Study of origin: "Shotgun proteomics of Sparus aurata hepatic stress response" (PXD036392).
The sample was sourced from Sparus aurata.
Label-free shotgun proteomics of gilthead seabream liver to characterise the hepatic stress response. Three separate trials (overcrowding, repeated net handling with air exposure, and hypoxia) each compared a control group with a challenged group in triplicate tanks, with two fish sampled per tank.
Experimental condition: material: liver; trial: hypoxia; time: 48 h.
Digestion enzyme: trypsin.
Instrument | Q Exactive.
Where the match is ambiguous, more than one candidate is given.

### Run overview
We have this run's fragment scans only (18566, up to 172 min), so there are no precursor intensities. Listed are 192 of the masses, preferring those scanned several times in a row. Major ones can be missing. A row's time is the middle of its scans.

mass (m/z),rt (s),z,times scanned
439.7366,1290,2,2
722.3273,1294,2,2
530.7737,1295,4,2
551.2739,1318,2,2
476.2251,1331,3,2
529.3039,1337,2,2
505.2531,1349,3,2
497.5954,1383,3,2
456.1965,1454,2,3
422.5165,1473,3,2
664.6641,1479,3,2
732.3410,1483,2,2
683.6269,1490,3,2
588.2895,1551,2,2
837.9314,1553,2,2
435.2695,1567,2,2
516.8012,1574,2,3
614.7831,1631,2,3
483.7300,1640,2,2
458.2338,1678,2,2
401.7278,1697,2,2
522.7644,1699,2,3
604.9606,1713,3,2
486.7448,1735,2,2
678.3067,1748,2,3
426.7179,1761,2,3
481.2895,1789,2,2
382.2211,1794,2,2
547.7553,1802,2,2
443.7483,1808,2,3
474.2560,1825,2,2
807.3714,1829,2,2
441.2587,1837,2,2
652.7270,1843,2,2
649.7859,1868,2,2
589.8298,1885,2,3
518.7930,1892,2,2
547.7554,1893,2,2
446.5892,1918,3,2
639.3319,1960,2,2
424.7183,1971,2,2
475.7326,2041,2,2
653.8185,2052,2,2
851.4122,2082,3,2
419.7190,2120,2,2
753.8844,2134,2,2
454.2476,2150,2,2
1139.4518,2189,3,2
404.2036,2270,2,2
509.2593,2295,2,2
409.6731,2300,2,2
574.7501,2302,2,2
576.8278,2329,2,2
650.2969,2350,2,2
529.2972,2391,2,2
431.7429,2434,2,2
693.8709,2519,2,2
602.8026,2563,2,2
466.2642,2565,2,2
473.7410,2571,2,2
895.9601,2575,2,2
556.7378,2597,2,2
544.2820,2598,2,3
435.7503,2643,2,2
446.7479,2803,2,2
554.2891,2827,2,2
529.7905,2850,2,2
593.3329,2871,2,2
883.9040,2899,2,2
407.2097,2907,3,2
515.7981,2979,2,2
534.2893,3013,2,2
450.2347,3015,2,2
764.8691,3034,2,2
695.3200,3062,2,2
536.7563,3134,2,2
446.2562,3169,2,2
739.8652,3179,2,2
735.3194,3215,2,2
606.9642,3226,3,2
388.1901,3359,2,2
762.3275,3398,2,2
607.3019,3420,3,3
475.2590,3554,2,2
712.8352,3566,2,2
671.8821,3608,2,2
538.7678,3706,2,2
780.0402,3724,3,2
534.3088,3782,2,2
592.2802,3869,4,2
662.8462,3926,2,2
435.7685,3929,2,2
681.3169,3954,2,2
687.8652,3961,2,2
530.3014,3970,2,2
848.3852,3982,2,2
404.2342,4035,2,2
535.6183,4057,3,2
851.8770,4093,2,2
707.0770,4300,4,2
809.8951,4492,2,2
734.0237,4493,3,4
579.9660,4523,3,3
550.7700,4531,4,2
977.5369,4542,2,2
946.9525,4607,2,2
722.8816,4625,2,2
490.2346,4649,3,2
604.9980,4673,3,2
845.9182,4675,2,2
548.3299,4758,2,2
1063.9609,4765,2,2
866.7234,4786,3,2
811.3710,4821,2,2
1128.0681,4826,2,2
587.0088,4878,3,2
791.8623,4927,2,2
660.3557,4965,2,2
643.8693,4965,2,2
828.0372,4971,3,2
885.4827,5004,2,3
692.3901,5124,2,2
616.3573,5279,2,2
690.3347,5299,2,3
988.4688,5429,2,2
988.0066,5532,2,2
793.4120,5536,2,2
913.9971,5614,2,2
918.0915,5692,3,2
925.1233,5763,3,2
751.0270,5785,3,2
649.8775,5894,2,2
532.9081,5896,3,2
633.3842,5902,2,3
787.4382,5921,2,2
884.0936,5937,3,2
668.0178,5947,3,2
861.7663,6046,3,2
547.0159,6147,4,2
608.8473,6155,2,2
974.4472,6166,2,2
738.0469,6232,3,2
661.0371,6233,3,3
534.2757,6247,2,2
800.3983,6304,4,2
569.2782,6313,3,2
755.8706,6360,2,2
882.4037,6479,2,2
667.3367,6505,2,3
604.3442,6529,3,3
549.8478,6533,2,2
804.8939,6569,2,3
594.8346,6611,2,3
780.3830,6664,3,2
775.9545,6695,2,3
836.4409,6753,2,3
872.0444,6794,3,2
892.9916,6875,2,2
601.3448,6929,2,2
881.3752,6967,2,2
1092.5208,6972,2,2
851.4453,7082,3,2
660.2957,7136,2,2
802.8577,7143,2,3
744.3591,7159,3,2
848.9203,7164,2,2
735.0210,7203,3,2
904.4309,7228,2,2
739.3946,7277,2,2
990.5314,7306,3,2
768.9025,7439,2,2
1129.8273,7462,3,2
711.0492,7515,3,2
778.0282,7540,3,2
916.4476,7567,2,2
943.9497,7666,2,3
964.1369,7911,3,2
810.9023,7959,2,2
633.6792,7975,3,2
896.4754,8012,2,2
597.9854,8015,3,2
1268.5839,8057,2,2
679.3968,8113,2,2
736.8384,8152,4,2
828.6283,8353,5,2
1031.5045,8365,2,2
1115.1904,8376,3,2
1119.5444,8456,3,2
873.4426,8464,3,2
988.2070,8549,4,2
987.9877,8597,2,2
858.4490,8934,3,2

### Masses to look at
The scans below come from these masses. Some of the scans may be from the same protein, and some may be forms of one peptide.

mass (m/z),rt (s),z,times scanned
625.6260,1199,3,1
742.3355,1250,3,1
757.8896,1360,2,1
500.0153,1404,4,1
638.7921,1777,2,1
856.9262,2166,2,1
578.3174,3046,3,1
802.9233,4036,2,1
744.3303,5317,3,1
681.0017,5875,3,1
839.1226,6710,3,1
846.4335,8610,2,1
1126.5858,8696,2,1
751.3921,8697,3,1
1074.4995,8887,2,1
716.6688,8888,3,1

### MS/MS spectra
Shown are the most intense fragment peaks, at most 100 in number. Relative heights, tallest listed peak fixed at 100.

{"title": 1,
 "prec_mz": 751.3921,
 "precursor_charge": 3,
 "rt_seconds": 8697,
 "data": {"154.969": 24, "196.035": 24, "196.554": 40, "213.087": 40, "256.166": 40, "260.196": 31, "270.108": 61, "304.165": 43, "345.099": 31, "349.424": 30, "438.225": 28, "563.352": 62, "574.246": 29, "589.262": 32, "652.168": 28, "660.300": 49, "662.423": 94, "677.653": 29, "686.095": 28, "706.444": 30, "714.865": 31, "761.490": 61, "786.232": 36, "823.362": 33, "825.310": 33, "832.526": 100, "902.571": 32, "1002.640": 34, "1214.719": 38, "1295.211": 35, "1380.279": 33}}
Candidates, best first:
#1 YPSFGEAASQPDGLAVVGVFLK - probable
Source protein: Carbonic anhydrase (cahz, A0A671VMP8)
Matched peaks:
m/z 832.53: y8
m/z 662.42: y6
m/z 563.35: y5
m/z 270.11: internal PDG
m/z 761.49: y7
m/z 304.17: internal GVF
m/z 256.17: internal VVG
m/z 1214.72: y12
m/z 1002.64: y10
m/z 823.36: b8
m/z 589.26: internal PSFGEA
m/z 260.20: y2

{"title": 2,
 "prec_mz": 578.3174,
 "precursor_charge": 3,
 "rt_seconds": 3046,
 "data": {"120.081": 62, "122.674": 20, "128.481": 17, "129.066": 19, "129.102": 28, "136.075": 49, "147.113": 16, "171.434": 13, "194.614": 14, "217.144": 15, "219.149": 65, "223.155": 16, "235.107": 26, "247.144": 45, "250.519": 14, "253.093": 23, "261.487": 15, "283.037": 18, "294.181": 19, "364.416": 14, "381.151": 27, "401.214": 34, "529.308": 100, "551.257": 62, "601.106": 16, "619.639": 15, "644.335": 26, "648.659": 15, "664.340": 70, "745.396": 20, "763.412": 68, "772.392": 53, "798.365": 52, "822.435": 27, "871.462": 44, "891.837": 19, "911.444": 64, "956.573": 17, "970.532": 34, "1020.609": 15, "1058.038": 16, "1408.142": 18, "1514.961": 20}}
Candidates, best first:
#1 DHGAVALVVVQDPERK - secure
Source protein: 3-hydroxyanthranilate 3,4-dioxygenase (HAAO, A0A671V7P0)
Matched peaks:
m/z 529.31: y4
m/z 664.34: b7
m/z 763.41: b8
m/z 551.26: b6
m/z 772.39: y6
m/z 871.46: y7
m/z 970.53: y8
m/z 129.10: y1-H2O
m/z 381.15: b4
m/z 644.34: y5
m/z 253.09: b2
m/z 745.40: b8-H2O
m/z 129.07: internal GA
m/z 147.11: y1

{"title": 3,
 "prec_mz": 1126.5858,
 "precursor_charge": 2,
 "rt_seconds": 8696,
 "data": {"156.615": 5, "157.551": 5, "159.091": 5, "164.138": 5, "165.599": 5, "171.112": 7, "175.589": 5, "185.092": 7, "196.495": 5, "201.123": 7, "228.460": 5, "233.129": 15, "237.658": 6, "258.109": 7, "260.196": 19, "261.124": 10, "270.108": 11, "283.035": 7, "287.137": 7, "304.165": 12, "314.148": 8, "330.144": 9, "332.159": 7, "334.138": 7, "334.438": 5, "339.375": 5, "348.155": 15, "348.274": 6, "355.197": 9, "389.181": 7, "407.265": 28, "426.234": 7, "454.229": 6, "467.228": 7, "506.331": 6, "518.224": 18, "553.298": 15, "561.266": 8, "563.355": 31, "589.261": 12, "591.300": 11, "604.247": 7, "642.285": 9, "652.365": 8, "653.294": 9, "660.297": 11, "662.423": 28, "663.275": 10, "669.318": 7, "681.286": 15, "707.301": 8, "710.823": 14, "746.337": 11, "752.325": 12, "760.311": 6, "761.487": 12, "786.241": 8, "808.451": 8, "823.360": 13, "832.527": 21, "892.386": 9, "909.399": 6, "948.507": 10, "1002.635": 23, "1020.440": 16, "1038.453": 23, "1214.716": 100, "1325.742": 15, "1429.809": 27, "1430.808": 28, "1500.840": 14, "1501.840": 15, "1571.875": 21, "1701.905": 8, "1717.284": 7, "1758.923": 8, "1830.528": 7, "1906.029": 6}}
Same neutral mass as scan 1, in a different charge state and at about the same time. Recurring here: scan 1's b8, y2, y5, y6, y7, y8, y10 and y12.
Candidates, best first:
#1 YPSFGEAASQPDGLAVVGVFLK - secure
Source protein: Carbonic anhydrase (cahz, A0A671VMP8)
Matched peaks:
m/z 1214.72: y12
m/z 563.36: y5
m/z 1430.81: y14 M+1
m/z 662.42: y6
m/z 407.27: y3
m/z 1429.81: y14
m/z 1002.64: y10
m/z 1038.45: b10
m/z 1571.88: y16
m/z 832.53: y8
m/z 260.20: y2
m/z 518.22: internal PSFGE
m/z 1020.44: b10-H2O
m/z 1501.84: y15 M+1
m/z 348.16: b3
m/z 681.29: b6
m/z 1325.74: y13-NH3
m/z 553.30: internal PDGLAV
m/z 233.13: a2
m/z 1500.84: y15
m/z 823.36: b8
m/z 304.17: internal GVF
m/z 761.49: y7
m/z 752.33: b7
m/z 589.26: internal PSFGEA
m/z 270.11: internal PDG
m/z 663.28: b6-H2O
m/z 261.12: b2
m/z 653.29: a6
m/z 892.39: b9-H2O
m/z 330.14: b3-H2O
m/z 314.15: internal PSF-H2O
m/z 332.16: internal PSF
m/z 334.14: internal FGE
m/z 185.09: internal PS
m/z 287.14: internal ASQ
m/z 171.11: internal GL
m/z 258.11: internal GEA
m/z 389.18: internal PSFG
m/z 454.23: internal PDGLA
m/z 506.33: y4

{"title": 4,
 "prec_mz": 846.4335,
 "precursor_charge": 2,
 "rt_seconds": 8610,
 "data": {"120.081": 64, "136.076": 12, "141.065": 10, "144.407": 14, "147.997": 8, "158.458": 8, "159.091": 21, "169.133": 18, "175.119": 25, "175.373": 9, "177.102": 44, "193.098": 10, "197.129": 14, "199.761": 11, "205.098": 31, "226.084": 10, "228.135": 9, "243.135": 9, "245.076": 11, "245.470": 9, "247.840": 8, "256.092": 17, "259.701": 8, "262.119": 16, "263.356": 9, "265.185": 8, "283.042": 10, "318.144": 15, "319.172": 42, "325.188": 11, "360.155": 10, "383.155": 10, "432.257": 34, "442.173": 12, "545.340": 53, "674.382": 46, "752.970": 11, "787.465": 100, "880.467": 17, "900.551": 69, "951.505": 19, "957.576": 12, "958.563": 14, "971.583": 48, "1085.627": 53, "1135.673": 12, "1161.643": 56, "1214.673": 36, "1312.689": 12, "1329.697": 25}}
Candidates, best first:
#1 GFGTDENAIIELLGSR - secure
Source protein: Annexin (LOC115571266, A0A671XDR7)
Matched peaks:
m/z 787.47: y7
m/z 900.55: y8
m/z 120.08: immonium F
m/z 545.34: y5
m/z 1085.63: y10
m/z 971.58: y9
m/z 674.38: y6
m/z 177.10: a2
m/z 319.17: y3
m/z 1214.67: y11
m/z 432.26: y4
m/z 205.10: b2
m/z 1329.70: y12
m/z 175.12: y1
m/z 262.12: b3
m/z 245.08: internal DE
m/z 243.14: internal IE

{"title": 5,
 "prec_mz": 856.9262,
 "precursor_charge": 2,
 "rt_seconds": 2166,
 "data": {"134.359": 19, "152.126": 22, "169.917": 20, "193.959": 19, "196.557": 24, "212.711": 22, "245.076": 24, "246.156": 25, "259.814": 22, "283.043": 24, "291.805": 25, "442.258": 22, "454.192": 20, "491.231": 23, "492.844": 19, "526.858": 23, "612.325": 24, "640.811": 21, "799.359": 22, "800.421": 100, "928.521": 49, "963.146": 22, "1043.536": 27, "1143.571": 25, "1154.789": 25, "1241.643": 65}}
Candidates, best first:
#1 EDINPTDKPSIQEAR - probable
Source protein: Carboxymethylenebutenolidase homolog (CMBL, A0A671XEN8)
Matched peaks:
m/z 800.42: y7
m/z 1241.64: y11
m/z 928.52: y8
m/z 1043.54: y9
m/z 246.16: y2
m/z 245.08: b2
m/z 612.33: y11-H2O++
m/z 454.19: b4-H2O

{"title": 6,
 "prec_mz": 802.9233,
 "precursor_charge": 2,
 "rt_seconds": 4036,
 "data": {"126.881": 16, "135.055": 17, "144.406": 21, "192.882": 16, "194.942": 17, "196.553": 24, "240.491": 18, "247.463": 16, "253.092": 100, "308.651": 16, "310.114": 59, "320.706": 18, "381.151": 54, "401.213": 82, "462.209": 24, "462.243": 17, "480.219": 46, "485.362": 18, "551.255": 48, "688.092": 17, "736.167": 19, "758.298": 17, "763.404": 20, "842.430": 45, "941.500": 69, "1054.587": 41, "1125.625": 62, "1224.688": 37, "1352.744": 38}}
Against scan 2, this peptide measures about 128.10 Da lighter. Shared peaks include scan 2's b2, b4, b6 and b8. Moved by the same mass: scan 2's y4 to 401.21 (y3 here), y8 to 842.43 (y7 here).
Candidates, best first:
#1 DHGAVALVVVQDPER - secure
Source protein: 3-hydroxyanthranilate 3,4-dioxygenase (HAAO, A0A671V7P0)
Matched peaks:
m/z 253.09: b2
m/z 401.21: y3
m/z 941.50: y8
m/z 1125.63: y10
m/z 310.11: b3
m/z 381.15: b4
m/z 551.26: b6
m/z 480.22: b5
m/z 842.43: y7
m/z 1054.59: y9
m/z 1352.74: y13
m/z 1224.69: y11
m/z 462.21: b5-H2O
m/z 763.40: b8

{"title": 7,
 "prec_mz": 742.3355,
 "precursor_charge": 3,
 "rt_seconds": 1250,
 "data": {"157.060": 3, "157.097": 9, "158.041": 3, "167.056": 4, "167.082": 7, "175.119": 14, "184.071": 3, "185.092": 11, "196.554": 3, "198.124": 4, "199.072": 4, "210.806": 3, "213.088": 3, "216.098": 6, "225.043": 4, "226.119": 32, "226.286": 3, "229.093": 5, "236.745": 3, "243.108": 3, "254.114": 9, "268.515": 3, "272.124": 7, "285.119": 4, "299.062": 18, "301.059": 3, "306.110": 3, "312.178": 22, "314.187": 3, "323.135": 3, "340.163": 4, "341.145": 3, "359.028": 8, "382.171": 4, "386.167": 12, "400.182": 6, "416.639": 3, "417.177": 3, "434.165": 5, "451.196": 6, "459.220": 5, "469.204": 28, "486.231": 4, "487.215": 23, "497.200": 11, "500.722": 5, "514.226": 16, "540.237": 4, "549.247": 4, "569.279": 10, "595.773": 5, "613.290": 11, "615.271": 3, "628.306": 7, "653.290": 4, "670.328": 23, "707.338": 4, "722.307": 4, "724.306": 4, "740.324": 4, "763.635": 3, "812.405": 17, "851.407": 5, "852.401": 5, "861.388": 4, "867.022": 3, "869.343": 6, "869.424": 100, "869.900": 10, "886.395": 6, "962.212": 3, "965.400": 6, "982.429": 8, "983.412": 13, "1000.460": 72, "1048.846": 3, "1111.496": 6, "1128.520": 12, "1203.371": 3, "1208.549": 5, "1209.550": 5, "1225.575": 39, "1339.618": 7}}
Candidates, best first:
#1 PSSNTPSSQNPQMGAATQEHR - secure
Source protein: SRC kinase signaling inhibitor 1 (SRCIN1, A0A671Y204)
Matched peaks:
m/z 869.42: y8
m/z 1000.46: y9
m/z 1225.58: y11
m/z 226.12: internal PQ
m/z 469.20: b5-H2O
m/z 670.33: y5
m/z 487.22: b5
m/z 312.18: y2
m/z 812.41: y7
m/z 514.23: internal PSSQN
m/z 175.12: y1
m/z 983.41: b10-NH3
m/z 1128.52: y10
m/z 386.17: b4
m/z 613.29: y11++
m/z 185.09: b2
m/z 569.28: y4
m/z 869.90: y16++
m/z 254.11: b3-H2O
m/z 157.10: a2
m/z 982.43: b10-H2O
m/z 167.08: b2-H2O
m/z 272.12: b3
m/z 1339.62: y12
m/z 1111.50: y10-NH3
m/z 400.18: internal SNTP
m/z 216.10: internal NT
m/z 886.40: b9
m/z 1209.55: y11-NH3 M+1
m/z 852.40: y8-NH3
m/z 851.41: y8-H2O
m/z 1208.55: y11-NH3
m/z 459.22: a5
m/z 340.16: internal QNP
m/z 198.12: internal PQ-CO
m/z 861.39: y16-NH3++
m/z 653.29: b7-H2O
m/z 740.32: b8-H2O
m/z 243.11: internal QN

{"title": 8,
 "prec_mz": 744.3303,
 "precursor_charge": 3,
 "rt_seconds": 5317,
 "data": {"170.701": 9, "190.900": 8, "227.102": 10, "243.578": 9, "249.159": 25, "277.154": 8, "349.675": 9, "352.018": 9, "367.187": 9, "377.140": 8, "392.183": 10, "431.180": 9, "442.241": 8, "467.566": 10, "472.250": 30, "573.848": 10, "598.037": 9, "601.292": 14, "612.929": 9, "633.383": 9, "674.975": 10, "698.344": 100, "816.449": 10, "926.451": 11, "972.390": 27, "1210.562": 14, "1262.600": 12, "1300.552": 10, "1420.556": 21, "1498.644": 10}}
Candidates, best first:
#1 KDDGTYYEFGEDIPEAPER - probable
Source protein: Asparagine--tRNA ligase, cytoplasmic (NARS1, A0A671V3Q9)
Matched peaks:
m/z 698.34: y6
m/z 472.25: y4
m/z 972.39: b8
m/z 1420.56: b12
m/z 601.29: y5
m/z 926.45: y8
m/z 227.10: b2-NH3
m/z 349.68: y6++

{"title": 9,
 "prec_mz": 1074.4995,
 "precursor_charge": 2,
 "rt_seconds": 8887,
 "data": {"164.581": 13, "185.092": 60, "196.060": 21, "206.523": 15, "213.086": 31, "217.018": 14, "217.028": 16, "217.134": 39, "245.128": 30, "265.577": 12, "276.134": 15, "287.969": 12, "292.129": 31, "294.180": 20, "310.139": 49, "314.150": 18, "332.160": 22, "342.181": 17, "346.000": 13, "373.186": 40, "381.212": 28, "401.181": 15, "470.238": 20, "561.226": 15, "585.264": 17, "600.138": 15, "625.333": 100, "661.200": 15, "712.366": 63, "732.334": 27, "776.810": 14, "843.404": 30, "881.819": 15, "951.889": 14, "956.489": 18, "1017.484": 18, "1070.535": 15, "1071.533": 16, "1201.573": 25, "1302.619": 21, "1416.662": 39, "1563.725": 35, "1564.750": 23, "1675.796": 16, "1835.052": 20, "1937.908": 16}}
Candidates, best first:
#1 DPPFQFNTMNLMSPFSFK - secure
Source protein: 3-hydroxyanthranilate 3,4-dioxygenase (HAAO, A0A671V7P0)
Matched peaks:
m/z 625.33: y5
m/z 712.37: y6
m/z 185.09: a2
m/z 310.14: b3
m/z 373.19: internal PFQ
m/z 1416.66: y12
m/z 217.13: internal PF-CO
m/z 1563.73: y13
m/z 292.13: b3-H2O
m/z 213.09: b2
m/z 245.13: internal PF
m/z 843.40: y7
m/z 381.21: y3
m/z 732.33: b6
m/z 1201.57: y10
m/z 332.16: internal SPF
m/z 1302.62: y11
m/z 294.18: y2
m/z 470.24: internal PPFQ
m/z 314.15: internal SPF-H2O
m/z 956.49: y8
m/z 342.18: internal PPF
m/z 585.26: b5
m/z 1071.53: y9 M+1
m/z 1070.54: y9
m/z 276.13: internal FQ

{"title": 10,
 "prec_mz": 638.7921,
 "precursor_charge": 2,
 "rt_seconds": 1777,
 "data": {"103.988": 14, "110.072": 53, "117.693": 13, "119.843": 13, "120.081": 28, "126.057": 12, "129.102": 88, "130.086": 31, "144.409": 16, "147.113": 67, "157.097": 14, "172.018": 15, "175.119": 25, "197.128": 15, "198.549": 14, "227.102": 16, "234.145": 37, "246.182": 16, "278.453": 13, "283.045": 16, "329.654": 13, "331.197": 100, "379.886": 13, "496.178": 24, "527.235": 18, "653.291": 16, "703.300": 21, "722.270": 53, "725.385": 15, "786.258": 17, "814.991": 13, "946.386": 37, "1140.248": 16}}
Candidates, best first: not identified

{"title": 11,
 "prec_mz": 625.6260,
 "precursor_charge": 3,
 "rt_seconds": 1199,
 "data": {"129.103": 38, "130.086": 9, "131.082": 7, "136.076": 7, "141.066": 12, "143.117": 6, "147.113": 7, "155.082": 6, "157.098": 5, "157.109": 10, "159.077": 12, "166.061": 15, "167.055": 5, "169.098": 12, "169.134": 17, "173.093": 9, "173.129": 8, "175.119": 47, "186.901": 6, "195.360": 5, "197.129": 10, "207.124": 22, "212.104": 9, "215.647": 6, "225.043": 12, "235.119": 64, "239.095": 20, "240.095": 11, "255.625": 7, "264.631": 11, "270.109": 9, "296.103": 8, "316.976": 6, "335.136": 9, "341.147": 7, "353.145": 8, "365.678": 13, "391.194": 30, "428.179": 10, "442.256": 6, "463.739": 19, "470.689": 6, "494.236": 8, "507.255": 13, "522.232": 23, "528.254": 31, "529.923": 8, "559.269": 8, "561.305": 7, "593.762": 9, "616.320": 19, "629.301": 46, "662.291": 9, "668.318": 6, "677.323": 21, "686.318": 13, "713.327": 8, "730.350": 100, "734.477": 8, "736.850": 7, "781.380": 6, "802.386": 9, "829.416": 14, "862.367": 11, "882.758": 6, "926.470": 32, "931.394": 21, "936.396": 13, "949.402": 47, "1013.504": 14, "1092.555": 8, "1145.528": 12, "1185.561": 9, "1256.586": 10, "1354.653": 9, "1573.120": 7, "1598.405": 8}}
Candidates, best first:
#1 ASEPHPAGDSPVTTHTDR - secure
Source protein: Protein phosphatase 6, regulatory subunit 2a (PPP6R2, A0A671Y235)
Matched peaks:
m/z 730.35: y6
m/z 235.12: internal PH
m/z 175.12: y1
m/z 949.40: b10
m/z 629.30: y5
m/z 926.47: y8
m/z 528.25: y4
m/z 391.19: y3
m/z 522.23: b5
m/z 207.12: internal PH-CO
m/z 677.32: y13++
m/z 931.39: b10-H2O
m/z 463.74: y8++
m/z 169.13: internal PV-CO
m/z 1013.50: y9
m/z 829.42: y7
m/z 507.26: y9++
m/z 365.68: y6++
m/z 1145.53: b12
m/z 159.08: b2
m/z 169.10: internal PA
m/z 141.07: b2-H2O
m/z 264.63: y4++
m/z 862.37: b9
m/z 428.18: internal PAGDS
m/z 197.13: internal PV
m/z 157.11: y1-H2O
m/z 1256.59: y12
m/z 270.11: b3-H2O
m/z 1185.56: y11
m/z 713.33: y6-NH3
m/z 529.92: y15+++
m/z 494.24: a5
m/z 341.15: internal PAGD
m/z 255.63: y4-H2O++
m/z 131.08: a2
m/z 736.85: y14-H2O++
m/z 668.32: y13-H2O++

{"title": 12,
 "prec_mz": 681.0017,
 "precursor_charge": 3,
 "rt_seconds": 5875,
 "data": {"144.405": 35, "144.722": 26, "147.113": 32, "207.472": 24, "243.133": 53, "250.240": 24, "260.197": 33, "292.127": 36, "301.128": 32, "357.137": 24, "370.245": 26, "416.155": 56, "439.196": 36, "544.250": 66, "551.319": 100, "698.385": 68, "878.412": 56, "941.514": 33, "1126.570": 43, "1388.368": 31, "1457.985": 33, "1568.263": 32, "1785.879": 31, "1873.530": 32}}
Candidates, best first:
#1 KDYHIEEGEELFYQLK - probable
Source protein: 3-hydroxyanthranilate 3,4-dioxygenase (HAAO, A0A671V7P0)
Matched peaks:
m/z 551.32: y4
m/z 698.39: y5
m/z 544.25: b4
m/z 416.16: internal DYH
m/z 1126.57: y9
m/z 439.20: internal FYQ
m/z 260.20: y2
m/z 147.11: y1
m/z 370.25: y3-H2O

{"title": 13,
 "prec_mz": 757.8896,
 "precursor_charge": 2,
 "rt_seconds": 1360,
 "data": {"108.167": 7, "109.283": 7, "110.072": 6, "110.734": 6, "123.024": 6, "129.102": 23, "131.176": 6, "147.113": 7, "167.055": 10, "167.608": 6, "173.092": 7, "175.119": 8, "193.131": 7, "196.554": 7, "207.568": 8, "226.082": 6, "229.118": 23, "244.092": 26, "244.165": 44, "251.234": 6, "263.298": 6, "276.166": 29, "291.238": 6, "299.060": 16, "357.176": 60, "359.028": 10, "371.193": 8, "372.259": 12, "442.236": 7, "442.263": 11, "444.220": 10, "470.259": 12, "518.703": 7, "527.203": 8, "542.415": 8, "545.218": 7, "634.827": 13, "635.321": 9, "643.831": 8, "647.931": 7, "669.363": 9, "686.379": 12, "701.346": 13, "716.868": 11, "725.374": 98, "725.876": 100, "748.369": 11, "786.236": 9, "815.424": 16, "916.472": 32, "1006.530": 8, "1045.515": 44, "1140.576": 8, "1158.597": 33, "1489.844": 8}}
Candidates, best first:
#1 IDQLETENAEKPK - secure
Source protein: C1q domain-containing protein (A0A671U0U7)
Matched peaks:
m/z 357.18: b3
m/z 1045.52: y9
m/z 244.17: y2
m/z 1158.60: y10
m/z 916.47: y8
m/z 129.10: y1-H2O
m/z 229.12: b2
m/z 815.42: y7
m/z 701.35: y12++
m/z 634.83: y11-H2O++
m/z 470.26: b4
m/z 686.38: y6
m/z 372.26: y3
m/z 442.26: a4
m/z 635.32: y11-NH3++
m/z 371.19: internal QLE
m/z 643.83: y11++
m/z 147.11: y1

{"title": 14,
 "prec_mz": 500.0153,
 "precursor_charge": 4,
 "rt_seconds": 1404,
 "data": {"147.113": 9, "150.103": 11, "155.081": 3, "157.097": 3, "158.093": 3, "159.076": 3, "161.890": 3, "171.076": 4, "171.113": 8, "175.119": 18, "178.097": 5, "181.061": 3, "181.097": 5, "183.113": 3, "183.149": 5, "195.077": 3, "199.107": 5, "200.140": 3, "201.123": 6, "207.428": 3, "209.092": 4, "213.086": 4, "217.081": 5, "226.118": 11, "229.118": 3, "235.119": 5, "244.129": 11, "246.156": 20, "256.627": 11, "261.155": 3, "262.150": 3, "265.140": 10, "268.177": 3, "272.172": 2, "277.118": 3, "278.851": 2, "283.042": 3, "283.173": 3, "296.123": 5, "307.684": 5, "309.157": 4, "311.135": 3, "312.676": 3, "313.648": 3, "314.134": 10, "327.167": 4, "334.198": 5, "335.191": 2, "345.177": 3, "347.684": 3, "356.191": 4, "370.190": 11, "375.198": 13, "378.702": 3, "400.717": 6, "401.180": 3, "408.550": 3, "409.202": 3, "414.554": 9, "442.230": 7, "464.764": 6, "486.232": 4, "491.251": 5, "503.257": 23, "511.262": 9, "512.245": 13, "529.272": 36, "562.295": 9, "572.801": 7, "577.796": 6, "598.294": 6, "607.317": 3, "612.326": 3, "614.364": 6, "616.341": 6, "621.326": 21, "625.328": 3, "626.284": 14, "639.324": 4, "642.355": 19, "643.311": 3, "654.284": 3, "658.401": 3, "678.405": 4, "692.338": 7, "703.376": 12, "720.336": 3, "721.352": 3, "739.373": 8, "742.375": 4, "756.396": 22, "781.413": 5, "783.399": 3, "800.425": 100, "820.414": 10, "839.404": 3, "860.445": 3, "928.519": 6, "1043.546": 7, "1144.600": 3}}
Against scan 5, the neutral mass is about 284.19 Da heavier. Shared peaks include that scan's y2, y7, y8 and y9. Shifted by that mass: scan 5's b2 to 529.27 (b4 here).
Candidates, best first:
#1 KREDINPTDKPSIQEAR - secure
Source protein: Carboxymethylenebutenolidase homolog (CMBL, A0A671XEN8)
Matched peaks:
m/z 800.43: y7
m/z 529.27: b4
m/z 503.26: y4
m/z 756.40: b6
m/z 621.33: y11++
m/z 246.16: y2
m/z 642.36: b5
m/z 175.12: y1
m/z 512.25: b4-NH3
m/z 375.20: y3
m/z 703.38: y6
m/z 244.13: internal DK
m/z 370.19: b6-NH3++
m/z 256.63: b4-NH3++
m/z 314.13: internal PTD
m/z 265.14: b4++
m/z 414.55: y11+++
m/z 511.26: b4-H2O
m/z 171.11: internal PT-CO
m/z 739.37: b6-NH3
m/z 442.23: internal PTDK
m/z 1043.55: y9
m/z 572.80: y10++
m/z 464.76: y8++
m/z 400.72: y7++
m/z 614.36: a5
m/z 928.52: y8
m/z 616.34: y5
m/z 201.12: internal SI
m/z 199.11: internal PT
m/z 296.12: internal PTD-H2O
m/z 181.10: internal PT-H2O
m/z 217.08: internal TD
m/z 486.23: y4-NH3
m/z 639.32: b11-NH3++
m/z 327.17: internal TDK-H2O
m/z 625.33: b5-NH3
m/z 783.40: y7-NH3
m/z 345.18: internal TDK
m/z 378.70: b6++
m/z 1144.60: y10
m/z 158.09: y1-NH3
m/z 312.68: b5-H2O++
m/z 183.11: internal SI-H2O
m/z 268.18: b2-NH3
m/z 612.33: y11-H2O++
m/z 401.18: internal RED
m/z 229.12: internal DI

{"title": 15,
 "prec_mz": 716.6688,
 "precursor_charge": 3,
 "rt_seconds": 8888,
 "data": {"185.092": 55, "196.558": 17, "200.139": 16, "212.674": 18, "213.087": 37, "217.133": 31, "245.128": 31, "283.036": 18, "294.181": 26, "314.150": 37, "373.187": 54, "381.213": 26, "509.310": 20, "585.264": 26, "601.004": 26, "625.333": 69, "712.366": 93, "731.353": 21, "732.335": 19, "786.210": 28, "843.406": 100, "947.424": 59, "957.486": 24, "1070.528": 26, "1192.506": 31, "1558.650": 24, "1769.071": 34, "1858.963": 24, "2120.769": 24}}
The same neutral mass as scan 9, in a different charge state and at about the same time. Shared peaks include scan 9's b5, b6, y2, y3, y5, y6, y7 and y9.
Candidates, best first:
#1 DPPFQFNTMNLMSPFSFK - secure
Source protein: 3-hydroxyanthranilate 3,4-dioxygenase (HAAO, A0A671V7P0)
Matched peaks:
m/z 843.41: y7
m/z 712.37: y6
m/z 625.33: y5
m/z 947.42: b8
m/z 185.09: a2
m/z 373.19: internal PFQ
m/z 213.09: b2
m/z 217.13: internal PF-CO
m/z 1192.51: b10
m/z 245.13: internal PF
m/z 1070.53: y9
m/z 381.21: y3
m/z 294.18: y2
m/z 585.26: b5
m/z 731.35: internal PPFQFN
m/z 732.34: b6

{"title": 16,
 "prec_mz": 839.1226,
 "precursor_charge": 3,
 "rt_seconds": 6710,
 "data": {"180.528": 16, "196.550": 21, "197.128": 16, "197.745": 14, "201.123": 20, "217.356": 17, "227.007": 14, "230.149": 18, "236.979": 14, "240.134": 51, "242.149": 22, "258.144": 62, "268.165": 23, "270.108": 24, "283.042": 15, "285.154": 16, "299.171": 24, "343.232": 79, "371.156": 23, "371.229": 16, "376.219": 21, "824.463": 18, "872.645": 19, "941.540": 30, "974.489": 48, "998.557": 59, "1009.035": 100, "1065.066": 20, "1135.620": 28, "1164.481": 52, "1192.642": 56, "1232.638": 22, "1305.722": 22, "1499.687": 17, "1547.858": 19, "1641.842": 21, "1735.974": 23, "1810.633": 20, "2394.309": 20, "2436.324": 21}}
Candidates, best first:
#1 LSGIQPGDTVLELGHGPGLGLQSAAK - probable
Source protein: Zgc:194242 (zgc:194242, A0A671U2V1)
Matched peaks:
m/z 1009.04: y21++
m/z 343.23: a4
m/z 258.14: b3
m/z 998.56: y11
m/z 1192.64: y13
m/z 240.13: b3-H2O
m/z 941.54: y10
m/z 1135.62: y12
m/z 299.17: internal GIQ
m/z 270.11: internal PGD
m/z 371.16: internal PGDT
m/z 268.17: internal PGL
m/z 1305.72: y14
m/z 242.15: internal IQ
m/z 376.22: y4
m/z 201.12: b2
m/z 1547.86: y16
m/z 230.15: a3
m/z 371.23: b4

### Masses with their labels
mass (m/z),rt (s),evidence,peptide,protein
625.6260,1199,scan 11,ASEPHPAGDSPVTTHTDR,PPP6R2
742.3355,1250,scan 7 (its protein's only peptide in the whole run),PSSNTPSSQNPQMGAATQEHR,SRCIN1 (rests on one peptide)
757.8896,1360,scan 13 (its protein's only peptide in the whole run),IDQLETENAEKPK,C1q domain-containing protein (A0A671U0U7) (rests on one peptide)
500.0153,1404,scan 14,KREDINPTDKPSIQEAR,CMBL
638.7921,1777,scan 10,unknown,-
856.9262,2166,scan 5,EDINPTDKPSIQEAR,CMBL
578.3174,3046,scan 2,DHGAVALVVVQDPERK,HAAO
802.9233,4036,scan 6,DHGAVALVVVQDPER,HAAO
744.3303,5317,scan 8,KDDGTYYEFGEDIPEAPER,NARS1
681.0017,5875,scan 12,KDYHIEEGEELFYQLK,HAAO
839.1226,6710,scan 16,LSGIQPGDTVLELGHGPGLGLQSAAK,Zgc:194242 (A0A671U2V1)
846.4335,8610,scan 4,GFGTDENAIIELLGSR,Annexin (A0A671XDR7)
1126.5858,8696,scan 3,YPSFGEAASQPDGLAVVGVFLK,cahz
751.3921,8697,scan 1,YPSFGEAASQPDGLAVVGVFLK,cahz
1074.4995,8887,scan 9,DPPFQFNTMNLMSPFSFK,HAAO
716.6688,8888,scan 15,DPPFQFNTMNLMSPFSFK,HAAO

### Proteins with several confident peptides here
- Scans 2, 6, 9, 12 and 15: 4 peptides of 3-hydroxyanthranilate 3,4-dioxygenase (HAAO, A0A671V7P0). These scans cover residues 47-62, 170-187 and 270-285 of its 287 residues.
- Scans 5 and 14: 2 peptides of Carboxymethylenebutenolidase homolog (CMBL, A0A671XEN8). These scans cover residues 218-234 of its 245 residues.